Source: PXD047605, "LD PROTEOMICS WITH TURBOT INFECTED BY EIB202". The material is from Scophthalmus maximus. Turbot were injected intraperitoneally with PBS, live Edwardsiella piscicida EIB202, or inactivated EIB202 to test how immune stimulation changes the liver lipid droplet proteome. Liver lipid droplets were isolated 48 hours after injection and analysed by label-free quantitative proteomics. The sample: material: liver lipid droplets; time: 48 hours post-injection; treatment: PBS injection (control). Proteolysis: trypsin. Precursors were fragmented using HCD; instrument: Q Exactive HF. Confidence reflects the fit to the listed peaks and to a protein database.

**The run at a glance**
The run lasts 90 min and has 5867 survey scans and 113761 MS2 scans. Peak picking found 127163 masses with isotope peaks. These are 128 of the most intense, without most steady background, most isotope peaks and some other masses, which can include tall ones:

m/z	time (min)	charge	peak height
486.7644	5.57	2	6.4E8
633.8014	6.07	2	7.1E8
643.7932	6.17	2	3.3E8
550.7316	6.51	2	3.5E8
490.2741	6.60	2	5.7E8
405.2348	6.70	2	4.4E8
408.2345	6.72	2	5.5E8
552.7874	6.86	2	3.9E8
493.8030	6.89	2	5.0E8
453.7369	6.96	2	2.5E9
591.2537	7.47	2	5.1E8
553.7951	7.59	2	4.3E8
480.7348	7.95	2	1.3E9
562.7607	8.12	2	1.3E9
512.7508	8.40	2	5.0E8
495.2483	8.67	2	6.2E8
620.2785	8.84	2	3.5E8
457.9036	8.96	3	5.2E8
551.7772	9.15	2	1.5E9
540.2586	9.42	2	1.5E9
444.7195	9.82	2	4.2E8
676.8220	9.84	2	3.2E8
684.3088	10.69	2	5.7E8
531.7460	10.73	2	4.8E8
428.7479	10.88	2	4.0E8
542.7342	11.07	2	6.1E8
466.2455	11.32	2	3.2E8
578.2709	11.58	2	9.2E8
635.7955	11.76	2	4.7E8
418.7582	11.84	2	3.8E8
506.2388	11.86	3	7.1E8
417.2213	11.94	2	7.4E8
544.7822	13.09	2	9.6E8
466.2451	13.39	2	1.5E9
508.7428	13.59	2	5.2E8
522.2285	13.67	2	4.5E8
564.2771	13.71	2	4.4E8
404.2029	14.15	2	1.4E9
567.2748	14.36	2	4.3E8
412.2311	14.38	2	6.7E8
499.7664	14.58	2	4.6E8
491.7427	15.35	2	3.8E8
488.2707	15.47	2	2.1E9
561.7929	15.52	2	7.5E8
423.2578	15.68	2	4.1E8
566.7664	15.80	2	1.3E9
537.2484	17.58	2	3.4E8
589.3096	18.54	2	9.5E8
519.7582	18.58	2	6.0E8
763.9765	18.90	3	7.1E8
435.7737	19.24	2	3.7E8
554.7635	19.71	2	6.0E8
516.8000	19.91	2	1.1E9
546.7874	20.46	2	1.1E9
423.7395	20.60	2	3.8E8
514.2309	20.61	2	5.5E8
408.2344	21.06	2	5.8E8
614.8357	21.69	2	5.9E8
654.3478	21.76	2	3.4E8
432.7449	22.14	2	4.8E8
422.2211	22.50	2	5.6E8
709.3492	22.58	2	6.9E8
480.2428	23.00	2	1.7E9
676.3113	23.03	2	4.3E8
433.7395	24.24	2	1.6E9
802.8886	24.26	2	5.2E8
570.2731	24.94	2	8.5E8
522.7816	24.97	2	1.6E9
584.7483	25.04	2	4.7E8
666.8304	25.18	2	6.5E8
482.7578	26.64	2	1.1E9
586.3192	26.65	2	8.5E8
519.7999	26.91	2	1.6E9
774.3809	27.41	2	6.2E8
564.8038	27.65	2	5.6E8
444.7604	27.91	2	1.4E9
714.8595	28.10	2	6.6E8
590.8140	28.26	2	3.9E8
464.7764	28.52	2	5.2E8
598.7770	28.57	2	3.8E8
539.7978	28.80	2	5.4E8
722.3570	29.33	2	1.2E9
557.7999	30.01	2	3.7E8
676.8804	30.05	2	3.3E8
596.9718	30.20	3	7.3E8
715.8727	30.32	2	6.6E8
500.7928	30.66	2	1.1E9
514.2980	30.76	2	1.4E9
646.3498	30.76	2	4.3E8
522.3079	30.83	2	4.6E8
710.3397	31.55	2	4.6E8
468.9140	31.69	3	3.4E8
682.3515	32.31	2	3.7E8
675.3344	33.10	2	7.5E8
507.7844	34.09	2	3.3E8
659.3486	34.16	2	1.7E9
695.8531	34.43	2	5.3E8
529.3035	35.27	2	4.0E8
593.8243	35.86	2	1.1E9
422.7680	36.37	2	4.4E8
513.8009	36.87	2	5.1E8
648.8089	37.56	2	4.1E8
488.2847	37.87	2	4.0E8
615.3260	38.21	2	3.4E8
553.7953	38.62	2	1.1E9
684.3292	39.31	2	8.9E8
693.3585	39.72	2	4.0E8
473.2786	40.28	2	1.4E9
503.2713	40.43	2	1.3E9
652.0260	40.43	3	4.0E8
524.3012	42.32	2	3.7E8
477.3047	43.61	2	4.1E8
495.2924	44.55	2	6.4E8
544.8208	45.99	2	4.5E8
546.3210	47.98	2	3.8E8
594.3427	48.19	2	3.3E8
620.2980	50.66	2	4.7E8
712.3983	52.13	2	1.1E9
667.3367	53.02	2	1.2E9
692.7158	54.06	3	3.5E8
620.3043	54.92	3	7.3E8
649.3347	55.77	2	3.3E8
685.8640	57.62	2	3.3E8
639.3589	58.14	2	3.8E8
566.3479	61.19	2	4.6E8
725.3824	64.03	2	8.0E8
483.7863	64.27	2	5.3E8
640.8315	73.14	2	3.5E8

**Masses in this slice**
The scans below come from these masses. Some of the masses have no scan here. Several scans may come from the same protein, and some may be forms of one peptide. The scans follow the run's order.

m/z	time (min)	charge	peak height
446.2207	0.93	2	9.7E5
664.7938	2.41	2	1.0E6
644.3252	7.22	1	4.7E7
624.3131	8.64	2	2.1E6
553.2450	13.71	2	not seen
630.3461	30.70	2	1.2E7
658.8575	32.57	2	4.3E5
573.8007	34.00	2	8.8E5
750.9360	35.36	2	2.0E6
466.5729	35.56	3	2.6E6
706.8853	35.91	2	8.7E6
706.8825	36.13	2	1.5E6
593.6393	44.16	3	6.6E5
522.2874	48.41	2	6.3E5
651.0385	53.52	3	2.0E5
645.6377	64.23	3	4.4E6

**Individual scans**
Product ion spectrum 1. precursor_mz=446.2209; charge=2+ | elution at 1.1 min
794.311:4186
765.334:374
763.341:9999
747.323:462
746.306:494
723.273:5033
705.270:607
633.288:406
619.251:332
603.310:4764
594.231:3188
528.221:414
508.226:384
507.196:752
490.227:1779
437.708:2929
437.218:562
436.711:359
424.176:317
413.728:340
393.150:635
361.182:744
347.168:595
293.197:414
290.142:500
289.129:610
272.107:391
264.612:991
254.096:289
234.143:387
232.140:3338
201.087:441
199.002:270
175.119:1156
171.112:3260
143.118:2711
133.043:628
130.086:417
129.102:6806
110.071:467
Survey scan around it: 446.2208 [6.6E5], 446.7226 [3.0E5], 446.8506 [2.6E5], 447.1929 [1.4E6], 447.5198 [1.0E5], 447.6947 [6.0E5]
Best hit: KC(+57.02)IEEGR
Posterior probability: 0.99
Other contenders: n/a
Peak assignments: 133.043 (immonium C(cam)); 175.119 (y1); 232.140 (y2); 272.107 (b2-NH3); 289.129 (b2); 361.182 (y3); 437.218 (p-H2O^2+); 437.708 (p-NH3^2+); 490.227 (y4); 603.310 (y5); 746.306 (y6-NH3); 763.341 (y6)

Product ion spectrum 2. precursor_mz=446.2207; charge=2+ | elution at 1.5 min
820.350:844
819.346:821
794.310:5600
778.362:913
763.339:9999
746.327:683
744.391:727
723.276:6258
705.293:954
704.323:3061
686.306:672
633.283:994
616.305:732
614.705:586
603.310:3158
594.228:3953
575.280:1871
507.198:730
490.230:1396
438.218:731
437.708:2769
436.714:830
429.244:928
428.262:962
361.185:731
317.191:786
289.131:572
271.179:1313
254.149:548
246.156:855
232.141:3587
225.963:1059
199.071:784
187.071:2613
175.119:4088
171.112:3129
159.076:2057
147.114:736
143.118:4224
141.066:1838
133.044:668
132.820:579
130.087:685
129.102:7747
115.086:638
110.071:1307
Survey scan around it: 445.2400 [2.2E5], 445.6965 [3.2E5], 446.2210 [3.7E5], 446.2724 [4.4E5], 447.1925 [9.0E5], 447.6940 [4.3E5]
The same precursor as scan 1 and at about the same time. The peaks in common include scan 1's b2, y1, y2, y3, y4, y5 and y6.
Best hit: KC(+57.02)IEEGR
Posterior probability: 0.99
Other contenders: n/a
Peak assignments: 133.044 (immonium C(cam)); 175.119 (y1); 232.141 (y2); 289.131 (b2); 361.185 (y3); 437.708 (p-NH3^2+); 490.230 (y4); 603.310 (y5); 763.339 (y6)

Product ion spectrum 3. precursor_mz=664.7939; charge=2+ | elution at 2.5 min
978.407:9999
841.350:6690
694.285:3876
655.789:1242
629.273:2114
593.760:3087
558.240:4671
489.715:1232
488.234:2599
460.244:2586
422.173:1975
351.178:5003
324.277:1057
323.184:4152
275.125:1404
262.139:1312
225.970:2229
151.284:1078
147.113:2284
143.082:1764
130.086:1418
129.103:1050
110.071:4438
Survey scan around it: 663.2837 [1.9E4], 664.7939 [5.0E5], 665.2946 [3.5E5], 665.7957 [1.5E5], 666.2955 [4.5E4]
Best hit: AAAHHFGSQC(+57.02)DK
Posterior probability: 0.99
Other contenders: n/a
Peak assignments: 110.071 (immonium H); 129.103 (y1-H2O); 130.086 (y1-NH3); 143.082 (b2); 147.113 (y1); 262.139 (y2); 275.125 (int. HH); 323.184 (a4); 351.178 (b4); 422.173 (y3); 460.244 (a5); 488.234 (b5); 489.715 (y8^2+); 558.240 (y9^2+); 593.760 (y10^2+); 629.273 (y11^2+); 655.789 (p-H2O^2+); 694.285 (y6); 841.350 (y7); 978.407 (y8)

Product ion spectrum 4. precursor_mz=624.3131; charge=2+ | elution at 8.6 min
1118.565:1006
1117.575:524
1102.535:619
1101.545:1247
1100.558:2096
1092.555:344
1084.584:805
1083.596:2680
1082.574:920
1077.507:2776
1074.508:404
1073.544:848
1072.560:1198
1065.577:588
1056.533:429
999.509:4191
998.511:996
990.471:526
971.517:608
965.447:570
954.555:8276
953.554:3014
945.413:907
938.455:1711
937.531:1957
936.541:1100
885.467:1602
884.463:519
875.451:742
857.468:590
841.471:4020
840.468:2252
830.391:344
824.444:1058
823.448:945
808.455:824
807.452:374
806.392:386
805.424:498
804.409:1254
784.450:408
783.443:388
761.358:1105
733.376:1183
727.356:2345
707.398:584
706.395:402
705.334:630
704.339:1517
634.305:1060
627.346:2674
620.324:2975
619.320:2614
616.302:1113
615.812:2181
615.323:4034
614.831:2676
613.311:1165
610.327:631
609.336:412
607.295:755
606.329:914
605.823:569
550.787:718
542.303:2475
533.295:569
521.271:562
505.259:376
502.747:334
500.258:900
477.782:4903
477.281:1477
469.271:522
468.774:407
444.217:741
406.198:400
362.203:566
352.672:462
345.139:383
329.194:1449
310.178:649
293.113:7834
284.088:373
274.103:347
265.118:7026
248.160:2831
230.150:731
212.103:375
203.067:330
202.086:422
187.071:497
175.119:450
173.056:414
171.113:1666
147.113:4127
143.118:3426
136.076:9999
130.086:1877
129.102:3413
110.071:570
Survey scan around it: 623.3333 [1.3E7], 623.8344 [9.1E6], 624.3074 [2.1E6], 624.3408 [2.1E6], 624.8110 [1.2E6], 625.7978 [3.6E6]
Best hit: AVSDAAVETEAGK
Posterior probability: 0.90
Other contenders: n/a
Peak assignments: 129.102 (y1-H2O); 130.086 (y1-NH3); 143.118 (a2); 147.113 (y1); 171.113 (b2); 230.150 (a3); 444.217 (b5); 505.259 (y5); 616.302 (y6-H2O); 634.305 (y6); 733.376 (y7); 804.409 (y8); 875.451 (y9); 990.471 (y10); 1077.507 (y11)
Probable co-eluting peptide: YELGRPPANTK [z=2] - 248.160 (y2); 293.113 (b2); 362.203 (y3); 406.198 (b3); 619.320 (b5); 627.346 (y6); 783.443 (y7); 840.468 (y8); 884.463 (b8); 953.554 (y9); 998.511 (b9)

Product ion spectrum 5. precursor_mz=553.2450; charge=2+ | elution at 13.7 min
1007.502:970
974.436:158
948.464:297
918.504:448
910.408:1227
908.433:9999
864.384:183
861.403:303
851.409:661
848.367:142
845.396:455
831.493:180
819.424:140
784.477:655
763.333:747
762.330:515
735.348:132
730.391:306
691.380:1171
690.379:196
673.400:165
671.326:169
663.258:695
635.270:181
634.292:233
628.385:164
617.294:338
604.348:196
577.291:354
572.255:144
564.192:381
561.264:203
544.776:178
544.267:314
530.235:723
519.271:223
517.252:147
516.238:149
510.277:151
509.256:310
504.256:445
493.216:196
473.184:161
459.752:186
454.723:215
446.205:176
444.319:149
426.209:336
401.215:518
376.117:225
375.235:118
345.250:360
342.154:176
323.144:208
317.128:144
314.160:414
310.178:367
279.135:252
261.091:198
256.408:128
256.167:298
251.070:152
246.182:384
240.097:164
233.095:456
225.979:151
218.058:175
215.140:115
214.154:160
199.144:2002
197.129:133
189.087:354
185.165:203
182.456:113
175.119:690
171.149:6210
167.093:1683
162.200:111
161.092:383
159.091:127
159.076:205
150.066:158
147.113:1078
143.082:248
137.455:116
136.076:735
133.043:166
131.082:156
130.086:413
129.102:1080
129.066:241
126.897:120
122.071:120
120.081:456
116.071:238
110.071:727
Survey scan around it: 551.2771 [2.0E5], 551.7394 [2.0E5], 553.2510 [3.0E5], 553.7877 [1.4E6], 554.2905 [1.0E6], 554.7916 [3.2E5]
Best hit: MEDLTDPER
Posterior probability: 0.90
Other contenders: n/a
Peak assignments: 175.119 (y1); 233.095 (a2); 261.091 (b2); 376.117 (b3); 401.215 (y3); 516.238 (y4); 617.294 (y5); 845.396 (y7); 974.436 (y8)
Probable co-eluting peptide: VVGC(+57.02)SC(+57.02)VVVK [z=2] - 147.113 (y1); 199.144 (b2); 246.182 (y2); 256.167 (b3); 345.250 (y3); 444.319 (y4); 604.348 (y5); 663.258 (b6); 691.380 (y6); 762.330 (b7); 851.409 (y7); 908.433 (y8); 1007.502 (y9)

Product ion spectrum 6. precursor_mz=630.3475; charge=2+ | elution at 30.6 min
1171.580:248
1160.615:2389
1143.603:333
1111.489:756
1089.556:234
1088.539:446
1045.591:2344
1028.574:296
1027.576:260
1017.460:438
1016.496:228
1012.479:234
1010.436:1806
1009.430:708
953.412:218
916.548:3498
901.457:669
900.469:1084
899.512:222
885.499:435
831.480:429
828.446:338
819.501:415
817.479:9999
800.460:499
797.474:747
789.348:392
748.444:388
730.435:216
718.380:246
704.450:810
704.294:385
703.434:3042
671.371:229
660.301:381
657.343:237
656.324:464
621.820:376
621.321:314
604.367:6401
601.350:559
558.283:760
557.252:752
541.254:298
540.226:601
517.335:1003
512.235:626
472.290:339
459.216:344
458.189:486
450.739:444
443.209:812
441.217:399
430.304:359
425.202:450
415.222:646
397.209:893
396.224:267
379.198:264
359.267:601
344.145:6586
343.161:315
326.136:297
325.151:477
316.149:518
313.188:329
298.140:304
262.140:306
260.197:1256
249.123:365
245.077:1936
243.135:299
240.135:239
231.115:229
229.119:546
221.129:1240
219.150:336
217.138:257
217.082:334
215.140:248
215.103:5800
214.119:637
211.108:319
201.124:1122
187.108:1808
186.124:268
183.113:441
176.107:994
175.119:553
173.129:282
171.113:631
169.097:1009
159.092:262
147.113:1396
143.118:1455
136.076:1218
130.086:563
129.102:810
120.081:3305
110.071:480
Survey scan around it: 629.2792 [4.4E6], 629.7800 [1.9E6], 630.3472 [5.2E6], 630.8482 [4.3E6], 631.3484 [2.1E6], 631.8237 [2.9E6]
Best hit: VDEVNVSSAVLK
Posterior probability: 0.99
Other contenders: n/a
Peak assignments: 129.102 (y1-H2O); 130.086 (y1-NH3); 143.118 (int. AV-CO); 147.113 (y1); 171.113 (int. AV); 186.124 (int. VN-CO); 187.108 (a2); 201.124 (int. EV-CO); 211.108 (int. EV-H2O); 214.119 (int. VN); 215.103 (b2); 217.082 (int. DE-CO); 229.119 (int. EV); 245.077 (int. DE); 260.197 (y2); 313.188 (int. VNV); 316.149 (a3); 325.151 (int. EVN-H2O); 326.136 (b3-H2O); 343.161 (int. EVN); 344.145 (b3); 359.267 (y3); 415.222 (a4); 425.202 (b4-H2O); 430.304 (y4); 443.209 (b4); 458.189 (int. DEVN); 517.335 (y5); 540.226 (b5-NH3); 557.252 (b5); 604.367 (y6); 656.324 (b6); 703.434 (y7); 817.479 (y8); 899.512 (y9-NH3); 916.548 (y9); 1027.576 (y10-H2O); 1028.574 (y10-H2O isotope); 1045.591 (y10); 1160.615 (y11)

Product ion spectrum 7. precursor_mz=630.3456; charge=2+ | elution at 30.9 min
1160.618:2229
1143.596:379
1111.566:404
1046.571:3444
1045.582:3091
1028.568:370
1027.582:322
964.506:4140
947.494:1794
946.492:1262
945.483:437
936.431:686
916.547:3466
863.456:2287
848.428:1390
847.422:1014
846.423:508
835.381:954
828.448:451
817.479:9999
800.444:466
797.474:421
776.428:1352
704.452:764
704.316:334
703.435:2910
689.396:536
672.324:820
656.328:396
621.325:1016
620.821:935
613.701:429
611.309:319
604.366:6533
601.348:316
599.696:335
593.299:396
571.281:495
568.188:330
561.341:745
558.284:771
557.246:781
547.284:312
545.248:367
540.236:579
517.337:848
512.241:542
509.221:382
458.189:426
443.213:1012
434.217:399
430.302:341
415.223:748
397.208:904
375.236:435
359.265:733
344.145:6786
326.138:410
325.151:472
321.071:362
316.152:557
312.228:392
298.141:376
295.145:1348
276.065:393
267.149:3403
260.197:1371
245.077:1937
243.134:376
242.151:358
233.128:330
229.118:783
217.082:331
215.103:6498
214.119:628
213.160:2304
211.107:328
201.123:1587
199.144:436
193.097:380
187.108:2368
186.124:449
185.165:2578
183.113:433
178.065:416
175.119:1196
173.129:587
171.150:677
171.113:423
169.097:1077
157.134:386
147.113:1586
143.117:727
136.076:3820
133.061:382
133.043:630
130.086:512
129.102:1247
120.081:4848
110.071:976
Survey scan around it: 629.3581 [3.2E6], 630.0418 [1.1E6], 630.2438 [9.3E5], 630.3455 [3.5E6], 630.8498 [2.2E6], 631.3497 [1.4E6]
Same precursor as scan 6 and at about the same time. Shared peaks include scan 6's y4, y5, y6, y7, y8, y9, y10 and y11.
Best hit: VDEVNVSSAVLK
Posterior probability: 0.99
Other contenders: n/a
Peak assignments: 129.102 (y1-H2O); 130.086 (y1-NH3); 143.117 (int. AV-CO); 147.113 (y1); 171.113 (int. AV); 185.165 (int. VL-CO); 186.124 (int. VN-CO); 187.108 (a2); 201.123 (int. EV-CO); 211.107 (int. EV-H2O); 213.160 (int. VL); 214.119 (int. VN); 215.103 (b2); 217.082 (int. DE-CO); 229.118 (int. EV); 245.077 (int. DE); 260.197 (y2); 316.152 (a3); 326.138 (b3-H2O); 344.145 (b3); 359.265 (y3); 430.302 (y4); 443.213 (b4); 458.189 (int. DEVN); 517.337 (y5); 604.366 (y6); 656.328 (b6); 703.435 (y7); 800.444 (y8-NH3); 817.479 (y8); 916.547 (y9); 1027.582 (y10-H2O); 1028.568 (y10-NH3); 1045.582 (y10); 1143.596 (y11-NH3); 1160.618 (y11)

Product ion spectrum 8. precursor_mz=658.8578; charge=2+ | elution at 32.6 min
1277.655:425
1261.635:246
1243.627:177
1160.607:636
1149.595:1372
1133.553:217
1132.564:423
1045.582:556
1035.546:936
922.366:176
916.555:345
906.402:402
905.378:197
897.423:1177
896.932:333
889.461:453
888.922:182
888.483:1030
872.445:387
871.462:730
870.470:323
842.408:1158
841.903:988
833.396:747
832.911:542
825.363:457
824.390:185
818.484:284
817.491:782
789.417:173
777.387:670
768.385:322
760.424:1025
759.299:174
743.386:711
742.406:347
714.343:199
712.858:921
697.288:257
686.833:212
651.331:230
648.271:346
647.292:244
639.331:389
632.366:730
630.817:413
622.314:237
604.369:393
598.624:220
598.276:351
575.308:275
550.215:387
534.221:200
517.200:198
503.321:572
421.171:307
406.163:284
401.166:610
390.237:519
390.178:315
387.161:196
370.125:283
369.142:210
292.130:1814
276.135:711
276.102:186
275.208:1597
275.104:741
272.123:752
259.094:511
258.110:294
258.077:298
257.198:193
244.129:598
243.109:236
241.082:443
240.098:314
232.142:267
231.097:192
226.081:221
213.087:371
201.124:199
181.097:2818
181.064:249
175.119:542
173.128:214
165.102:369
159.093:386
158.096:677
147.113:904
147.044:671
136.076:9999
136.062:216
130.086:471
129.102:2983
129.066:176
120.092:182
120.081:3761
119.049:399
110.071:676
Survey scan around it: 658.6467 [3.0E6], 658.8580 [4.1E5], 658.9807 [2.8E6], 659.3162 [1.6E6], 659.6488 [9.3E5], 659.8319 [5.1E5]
Best hit: (+57.02)-VDEVNVSSAVLK
Posterior probability: 0.40
Other contenders: another sequence or form [0.60]
Peak assignments: 129.102 (a1); 130.086 (y1-NH3); 147.113 (y1); 244.129 (a2); 272.123 (b2); 401.166 (b3); 604.369 (y6); 817.491 (y8); 916.555 (y9); 1045.582 (y10); 1160.607 (y11)

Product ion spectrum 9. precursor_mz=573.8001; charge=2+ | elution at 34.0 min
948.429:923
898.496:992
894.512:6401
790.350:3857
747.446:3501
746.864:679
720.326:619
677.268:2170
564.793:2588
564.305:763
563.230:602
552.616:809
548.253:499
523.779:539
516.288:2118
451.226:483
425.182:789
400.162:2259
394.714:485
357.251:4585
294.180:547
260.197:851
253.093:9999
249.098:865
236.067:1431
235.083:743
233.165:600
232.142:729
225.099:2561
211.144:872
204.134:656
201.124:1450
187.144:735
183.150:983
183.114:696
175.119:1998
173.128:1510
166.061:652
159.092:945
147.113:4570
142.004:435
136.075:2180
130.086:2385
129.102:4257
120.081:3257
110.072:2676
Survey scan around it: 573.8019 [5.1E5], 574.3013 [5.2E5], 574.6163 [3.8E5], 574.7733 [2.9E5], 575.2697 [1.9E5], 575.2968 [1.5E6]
Best hit: DHFYNLPIK
Posterior probability: 0.99
Other contenders: n/a
Peak assignments: 110.072 (immonium H); 120.081 (immonium F); 129.102 (y1-H2O); 130.086 (y1-NH3); 136.075 (immonium Y); 147.113 (y1); 183.150 (int. LP-CO); 211.144 (int. LP); 225.099 (a2); 235.083 (b2-H2O); 253.093 (b2); 260.197 (y2); 357.251 (y3); 400.162 (b3); 425.182 (int. FYN); 516.288 (y8^2+); 563.230 (b4); 564.793 (p-H2O^2+); 677.268 (b5); 747.446 (y6); 790.350 (b6); 894.512 (y7)

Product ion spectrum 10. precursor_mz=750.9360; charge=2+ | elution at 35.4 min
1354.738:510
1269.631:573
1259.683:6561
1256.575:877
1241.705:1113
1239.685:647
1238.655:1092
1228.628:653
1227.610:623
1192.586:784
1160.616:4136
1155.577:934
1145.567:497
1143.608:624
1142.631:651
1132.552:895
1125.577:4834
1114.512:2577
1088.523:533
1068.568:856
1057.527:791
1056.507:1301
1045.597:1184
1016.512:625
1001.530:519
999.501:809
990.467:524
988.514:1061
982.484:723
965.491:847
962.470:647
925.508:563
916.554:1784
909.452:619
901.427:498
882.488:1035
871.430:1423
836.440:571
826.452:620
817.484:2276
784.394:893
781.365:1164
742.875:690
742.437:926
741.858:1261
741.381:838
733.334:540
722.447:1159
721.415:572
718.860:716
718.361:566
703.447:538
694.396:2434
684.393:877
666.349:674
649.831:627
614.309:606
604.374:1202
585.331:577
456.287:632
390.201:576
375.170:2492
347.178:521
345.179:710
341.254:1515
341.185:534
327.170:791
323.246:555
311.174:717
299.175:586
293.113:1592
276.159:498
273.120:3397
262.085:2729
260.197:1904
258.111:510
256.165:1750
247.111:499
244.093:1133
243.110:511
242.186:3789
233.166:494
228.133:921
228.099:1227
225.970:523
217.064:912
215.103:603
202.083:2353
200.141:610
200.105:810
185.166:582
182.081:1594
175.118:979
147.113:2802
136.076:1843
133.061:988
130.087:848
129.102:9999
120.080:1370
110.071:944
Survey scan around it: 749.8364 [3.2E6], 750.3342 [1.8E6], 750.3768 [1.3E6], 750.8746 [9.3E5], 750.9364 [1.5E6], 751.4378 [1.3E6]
Relative to scan 6, this peptide measures about 241.18 Da heavier. Shared peaks include that scan's y1, y2, y6, y7, y8, y9, y10 and y11. Moved by the same mass: that scan's b2 to 456.287 (b4 here), b3 to 585.331 (b5 here), b4 to 684.393 (b6 here).
Best hit: LKVDEVNVSSAVLK
Posterior probability: 0.99
Other contenders: n/a
Peak assignments: 129.102 (y1-H2O); 130.087 (y1-NH3); 147.113 (y1); 242.186 (b2); 260.197 (y2); 323.246 (b3-H2O); 341.254 (b3); 345.179 (int. VSSA); 456.287 (b4); 585.331 (b5); 604.374 (y6); 684.393 (b6); 694.396 (y13^2+); 703.447 (y7); 817.484 (y8); 916.554 (y9); 1045.597 (y10); 1125.577 (b11-NH3); 1143.608 (y11-NH3); 1160.616 (y11); 1259.683 (y12); 1354.738 (b13)

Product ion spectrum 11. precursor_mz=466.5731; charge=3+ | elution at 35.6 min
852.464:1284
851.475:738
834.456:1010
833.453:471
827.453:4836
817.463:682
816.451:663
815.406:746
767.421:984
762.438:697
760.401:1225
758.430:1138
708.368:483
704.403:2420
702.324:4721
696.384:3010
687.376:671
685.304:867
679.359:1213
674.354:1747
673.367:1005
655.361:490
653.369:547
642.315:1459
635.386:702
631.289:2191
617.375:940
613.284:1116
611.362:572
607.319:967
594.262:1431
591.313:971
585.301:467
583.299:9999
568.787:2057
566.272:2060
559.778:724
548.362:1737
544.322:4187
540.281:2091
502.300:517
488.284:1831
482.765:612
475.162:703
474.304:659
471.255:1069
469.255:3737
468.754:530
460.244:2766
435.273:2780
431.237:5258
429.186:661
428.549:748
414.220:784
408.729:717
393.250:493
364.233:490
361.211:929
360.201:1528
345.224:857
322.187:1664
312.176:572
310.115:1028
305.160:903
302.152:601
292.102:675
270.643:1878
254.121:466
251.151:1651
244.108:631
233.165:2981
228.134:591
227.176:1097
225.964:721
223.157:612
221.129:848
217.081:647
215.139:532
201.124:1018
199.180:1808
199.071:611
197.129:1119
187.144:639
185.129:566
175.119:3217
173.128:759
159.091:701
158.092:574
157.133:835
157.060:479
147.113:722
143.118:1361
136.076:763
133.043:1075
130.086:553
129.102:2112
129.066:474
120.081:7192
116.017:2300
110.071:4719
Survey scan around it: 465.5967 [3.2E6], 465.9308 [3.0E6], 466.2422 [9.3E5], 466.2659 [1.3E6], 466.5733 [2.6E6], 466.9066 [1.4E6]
Best hit: KVNEC(+57.02)ALNFFR
Posterior probability: 0.99
Other contenders: n/a
Peak assignments: 120.081 (immonium F); 133.043 (immonium C(cam)); 158.092 (y1-NH3); 175.119 (y1); 305.160 (y2-NH3); 322.187 (y2); 469.255 (y3); 471.255 (b4); 475.162 (int. NEC(+57.02)A); 566.272 (y4-NH3); 583.299 (y4); 631.289 (b5); 679.359 (y5-NH3); 696.384 (y5); 702.324 (b6); 767.421 (y6); 815.406 (b7)
Probable co-eluting peptide: HLLALSSELANAR [z=3] - 251.151 (b2); 360.201 (y3); 364.233 (b3); 431.237 (y4); 435.273 (b4); 544.322 (y5); 635.386 (b6)

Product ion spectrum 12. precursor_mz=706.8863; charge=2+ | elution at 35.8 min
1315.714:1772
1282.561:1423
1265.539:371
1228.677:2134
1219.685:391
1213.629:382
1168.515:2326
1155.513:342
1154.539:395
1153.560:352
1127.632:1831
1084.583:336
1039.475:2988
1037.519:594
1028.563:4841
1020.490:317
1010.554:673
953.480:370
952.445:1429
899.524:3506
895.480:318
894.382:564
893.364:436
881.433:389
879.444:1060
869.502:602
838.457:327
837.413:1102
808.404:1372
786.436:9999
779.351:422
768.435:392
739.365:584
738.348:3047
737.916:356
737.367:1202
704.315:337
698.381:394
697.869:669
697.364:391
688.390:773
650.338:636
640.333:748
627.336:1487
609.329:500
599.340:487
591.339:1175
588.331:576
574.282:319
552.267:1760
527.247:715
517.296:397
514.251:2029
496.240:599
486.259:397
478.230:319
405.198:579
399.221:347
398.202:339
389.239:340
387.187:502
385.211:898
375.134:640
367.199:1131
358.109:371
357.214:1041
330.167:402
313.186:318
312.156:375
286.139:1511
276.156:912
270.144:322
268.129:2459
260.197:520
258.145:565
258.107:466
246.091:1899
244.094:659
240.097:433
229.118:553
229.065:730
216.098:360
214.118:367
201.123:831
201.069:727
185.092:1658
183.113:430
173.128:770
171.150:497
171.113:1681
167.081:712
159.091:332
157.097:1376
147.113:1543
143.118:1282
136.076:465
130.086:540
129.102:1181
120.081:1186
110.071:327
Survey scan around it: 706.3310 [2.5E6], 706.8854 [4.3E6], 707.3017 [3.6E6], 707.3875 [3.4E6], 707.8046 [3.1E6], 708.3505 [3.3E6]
Best hit: PSTVELPTAQELK
Posterior probability: 0.99
Other contenders: n/a
Peak assignments: 129.102 (y1-H2O); 130.086 (y1-NH3); 147.113 (y1); 157.097 (a2); 167.081 (b2-H2O); 173.128 (int. TV-CO); 183.113 (int. TV-H2O); 185.092 (b2); 201.123 (int. TV); 229.118 (int. VE); 240.097 (int. QE-H2O); 258.107 (int. QE); 258.145 (a3); 260.197 (y2); 268.129 (b3-H2O); 270.144 (int. PTA); 286.139 (b3); 312.156 (int. TVE-H2O); 330.167 (int. TVE); 357.214 (a4); 367.199 (b4-H2O); 385.211 (b4); 389.239 (y3); 398.202 (int. PTAQ); 486.259 (a5); 496.240 (b5-H2O); 514.251 (b5); 517.296 (y4); 527.247 (int. PTAQE); 588.331 (y5); 599.340 (a6); 609.329 (b6-H2O); 627.336 (b6); 640.333 (int. PTAQEL); 786.436 (y7); 899.524 (y8); 1010.554 (y9-H2O); 1028.563 (y9); 1127.632 (y10); 1228.677 (y11); 1315.714 (y12)
Probable co-eluting peptide: MNESDVWFEEK [z=2] - 246.091 (b2); 276.156 (y2); 375.134 (b3); 405.198 (y3); 552.267 (y4); 738.348 (y5); 837.413 (y6); 952.445 (y7); 1039.475 (y8); 1168.515 (y9); 1282.561 (y10)

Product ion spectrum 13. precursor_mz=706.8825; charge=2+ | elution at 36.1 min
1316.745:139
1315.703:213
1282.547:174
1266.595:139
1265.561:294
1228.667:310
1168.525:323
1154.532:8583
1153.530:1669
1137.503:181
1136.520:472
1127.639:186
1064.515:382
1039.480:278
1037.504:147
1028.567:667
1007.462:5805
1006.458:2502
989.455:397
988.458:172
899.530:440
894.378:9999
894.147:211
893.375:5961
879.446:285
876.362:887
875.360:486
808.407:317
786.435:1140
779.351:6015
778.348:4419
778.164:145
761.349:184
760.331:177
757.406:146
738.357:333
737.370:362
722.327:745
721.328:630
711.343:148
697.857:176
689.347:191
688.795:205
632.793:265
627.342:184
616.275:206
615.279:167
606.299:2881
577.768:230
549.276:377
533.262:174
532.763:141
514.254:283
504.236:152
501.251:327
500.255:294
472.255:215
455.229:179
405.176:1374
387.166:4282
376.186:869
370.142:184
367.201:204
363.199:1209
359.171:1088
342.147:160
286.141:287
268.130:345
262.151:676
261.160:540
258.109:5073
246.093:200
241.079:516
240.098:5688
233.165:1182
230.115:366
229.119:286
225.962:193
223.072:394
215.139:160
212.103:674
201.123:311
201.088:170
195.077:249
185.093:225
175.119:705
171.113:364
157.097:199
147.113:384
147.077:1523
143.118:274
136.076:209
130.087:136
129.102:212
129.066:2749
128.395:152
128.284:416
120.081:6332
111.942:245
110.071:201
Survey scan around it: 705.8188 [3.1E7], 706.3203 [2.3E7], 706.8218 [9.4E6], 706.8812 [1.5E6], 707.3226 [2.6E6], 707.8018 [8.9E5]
Same precursor as scan 12 and at about the same time. Recurring here: that scan's b6, y1, y7, y8, y9, y10, y11 and y12.
Best hit: PSTVELPTAQELK
Posterior probability: 0.90
Other contenders: n/a
Peak assignments: 129.102 (y1-H2O); 130.087 (y1-NH3); 147.113 (y1); 157.097 (a2); 185.093 (b2); 268.130 (b3-H2O); 286.141 (b3); 367.201 (b4-H2O); 514.254 (b5); 627.342 (b6); 786.435 (y7); 899.530 (y8); 1028.567 (y9); 1127.639 (y10); 1228.667 (y11); 1315.703 (y12)
Probable co-eluting peptide: EQFLDGDGWTSR [z=2] - 175.119 (y1); 258.109 (b2); 262.151 (y2); 363.199 (y3); 405.176 (b3); 549.276 (y4); 606.299 (y5); 721.328 (y6); 778.348 (y7); 893.375 (y8); 1006.458 (y9); 1153.530 (y10)

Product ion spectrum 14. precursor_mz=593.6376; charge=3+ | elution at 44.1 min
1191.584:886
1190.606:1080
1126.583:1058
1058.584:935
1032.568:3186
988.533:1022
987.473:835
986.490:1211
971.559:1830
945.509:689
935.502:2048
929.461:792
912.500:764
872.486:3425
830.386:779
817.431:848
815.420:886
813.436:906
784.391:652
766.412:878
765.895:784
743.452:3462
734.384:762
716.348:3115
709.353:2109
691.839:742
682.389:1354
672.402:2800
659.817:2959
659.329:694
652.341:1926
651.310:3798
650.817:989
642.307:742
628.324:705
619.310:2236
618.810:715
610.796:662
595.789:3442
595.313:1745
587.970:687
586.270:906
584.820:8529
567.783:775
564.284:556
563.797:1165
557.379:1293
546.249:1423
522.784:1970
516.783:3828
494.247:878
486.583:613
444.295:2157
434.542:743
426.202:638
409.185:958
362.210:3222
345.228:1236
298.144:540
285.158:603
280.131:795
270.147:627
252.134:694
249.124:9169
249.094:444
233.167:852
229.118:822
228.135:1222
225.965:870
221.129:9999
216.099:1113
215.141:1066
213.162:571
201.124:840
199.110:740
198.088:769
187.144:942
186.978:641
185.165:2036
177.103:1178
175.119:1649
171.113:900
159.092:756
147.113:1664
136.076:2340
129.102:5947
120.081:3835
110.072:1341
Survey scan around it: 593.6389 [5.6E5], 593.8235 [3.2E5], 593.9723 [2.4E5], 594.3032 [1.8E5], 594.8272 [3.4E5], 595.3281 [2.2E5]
Best hit: not identified
Several fragments fit a peptide of similar m/z: QSVEADIVGLR [z=2] - 175.119 (y1); 216.099 (b2); 444.295 (y4); 557.379 (y5); 672.402 (y6); 872.486 (y8); 1058.584 (y10)

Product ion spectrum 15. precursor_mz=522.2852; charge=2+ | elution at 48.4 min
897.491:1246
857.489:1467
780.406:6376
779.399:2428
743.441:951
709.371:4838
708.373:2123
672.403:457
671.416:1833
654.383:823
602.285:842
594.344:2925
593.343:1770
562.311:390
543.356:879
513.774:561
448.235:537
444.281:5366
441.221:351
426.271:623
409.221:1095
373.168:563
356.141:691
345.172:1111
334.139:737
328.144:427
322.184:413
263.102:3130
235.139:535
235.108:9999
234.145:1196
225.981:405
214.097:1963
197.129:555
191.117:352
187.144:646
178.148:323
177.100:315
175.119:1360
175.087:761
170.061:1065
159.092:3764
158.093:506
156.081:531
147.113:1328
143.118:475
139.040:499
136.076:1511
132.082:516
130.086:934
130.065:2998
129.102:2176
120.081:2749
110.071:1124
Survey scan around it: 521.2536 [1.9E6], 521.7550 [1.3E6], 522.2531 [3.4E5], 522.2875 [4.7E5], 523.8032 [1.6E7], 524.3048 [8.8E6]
Best hit: WWQVPLSK
Posterior probability: 0.99
Other contenders: n/a
Peak assignments: 129.102 (y1-H2O); 130.086 (y1-NH3); 147.113 (y1); 159.092 (immonium W); 234.145 (y2); 345.172 (a2); 373.168 (b2); 426.271 (y4-H2O); 444.281 (y4); 513.774 (p-NH3^2+); 543.356 (y5); 654.383 (y6-NH3); 671.416 (y6); 857.489 (y7)
Probable co-eluting peptide: DFADAISFR [z=2] - 175.119 (y1); 263.102 (b2); 334.139 (b3); 409.221 (y3); 593.343 (y5); 708.373 (y6)

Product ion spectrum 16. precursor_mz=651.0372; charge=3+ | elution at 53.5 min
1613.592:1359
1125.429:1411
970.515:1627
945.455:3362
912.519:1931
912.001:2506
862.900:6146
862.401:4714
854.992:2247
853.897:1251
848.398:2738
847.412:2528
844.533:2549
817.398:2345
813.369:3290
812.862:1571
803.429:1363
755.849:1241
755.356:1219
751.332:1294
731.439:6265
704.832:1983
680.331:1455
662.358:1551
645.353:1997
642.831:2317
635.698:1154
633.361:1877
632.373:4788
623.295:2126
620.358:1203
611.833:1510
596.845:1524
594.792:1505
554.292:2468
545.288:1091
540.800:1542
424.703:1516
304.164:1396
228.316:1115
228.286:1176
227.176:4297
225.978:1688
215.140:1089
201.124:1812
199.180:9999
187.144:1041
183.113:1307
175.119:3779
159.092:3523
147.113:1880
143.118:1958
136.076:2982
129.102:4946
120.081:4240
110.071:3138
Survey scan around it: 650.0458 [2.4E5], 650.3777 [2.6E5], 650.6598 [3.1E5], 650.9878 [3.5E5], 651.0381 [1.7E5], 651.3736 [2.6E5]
Best hit: KDLENLGLSHLVGSSLLR
Posterior probability: 0.90
Other contenders: n/a
Peak assignments: 110.071 (immonium H); 175.119 (y1); 545.288 (b10-H2O^2+); 554.292 (b10^2+); 632.373 (y6); 645.353 (p-NH3^3+); 731.439 (y7); 844.533 (y8); 912.001 (y17^2+); 970.515 (b9)

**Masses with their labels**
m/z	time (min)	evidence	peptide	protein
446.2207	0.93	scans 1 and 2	KC(+57.02)IEEGR	IF rod domain-containing protein (A0A6A4S852)
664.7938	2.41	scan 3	AAAHHFGSQC(+57.02)DK	IF rod domain-containing protein (A0A6A4S852)
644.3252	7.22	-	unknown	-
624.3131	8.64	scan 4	AVSDAAVETEAGK	mrpl9
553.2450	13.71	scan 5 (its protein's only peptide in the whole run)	MEDLTDPER	Putative ribosome biogenesis protein BMS1-like isoform 2 (A0A2U9CN60) (rests on one peptide)
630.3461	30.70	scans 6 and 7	VDEVNVSSAVLK	IF rod domain-containing protein (A0A6A4S852)
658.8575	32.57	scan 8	(+57.02)-VDEVNVSSAVLK (only a guess)	IF rod domain-containing protein (A0A6A4S852), if the peptide is right
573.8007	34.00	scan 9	DHFYNLPIK	Nucleolar protein 10 (A0A6A4TK16)
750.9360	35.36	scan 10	LKVDEVNVSSAVLK	IF rod domain-containing protein (A0A6A4S852)
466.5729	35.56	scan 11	KVNEC(+57.02)ALNFFR	IF rod domain-containing protein (A0A6A4S852)
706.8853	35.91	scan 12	PSTVELPTAQELK	IF rod domain-containing protein (A0A6A4S852)
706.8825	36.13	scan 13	PSTVELPTAQELK	IF rod domain-containing protein (A0A6A4S852)
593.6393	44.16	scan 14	unknown	-
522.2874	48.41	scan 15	WWQVPLSK	mrpl9
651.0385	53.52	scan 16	KDLENLGLSHLVGSSLLR	Nucleolar protein 10 (A0A6A4TK16)
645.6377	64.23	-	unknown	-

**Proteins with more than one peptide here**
- Scans 1, 2, 3, 6, 7, 10, 11, 12 and 13: 6 peptides of IF rod domain-containing protein (F2P81_015941, A0A6A4S852). These scans cover residues 2-38 and 55-72 of its 651 residues. Scan 8 may belong here too.
- Scans 4 and 15: 2 peptides of Large ribosomal subunit protein bL9m (mrpl9, A0A8D3C1C8). These scans cover residues 35-42 and 288-300 of its 334 residues.
- Scans 9 and 16: 2 peptides of Nucleolar protein 10 (F2P81_003976, A0A6A4TK16). These scans cover residues 268-276 and 379-396 of its 1243 residues.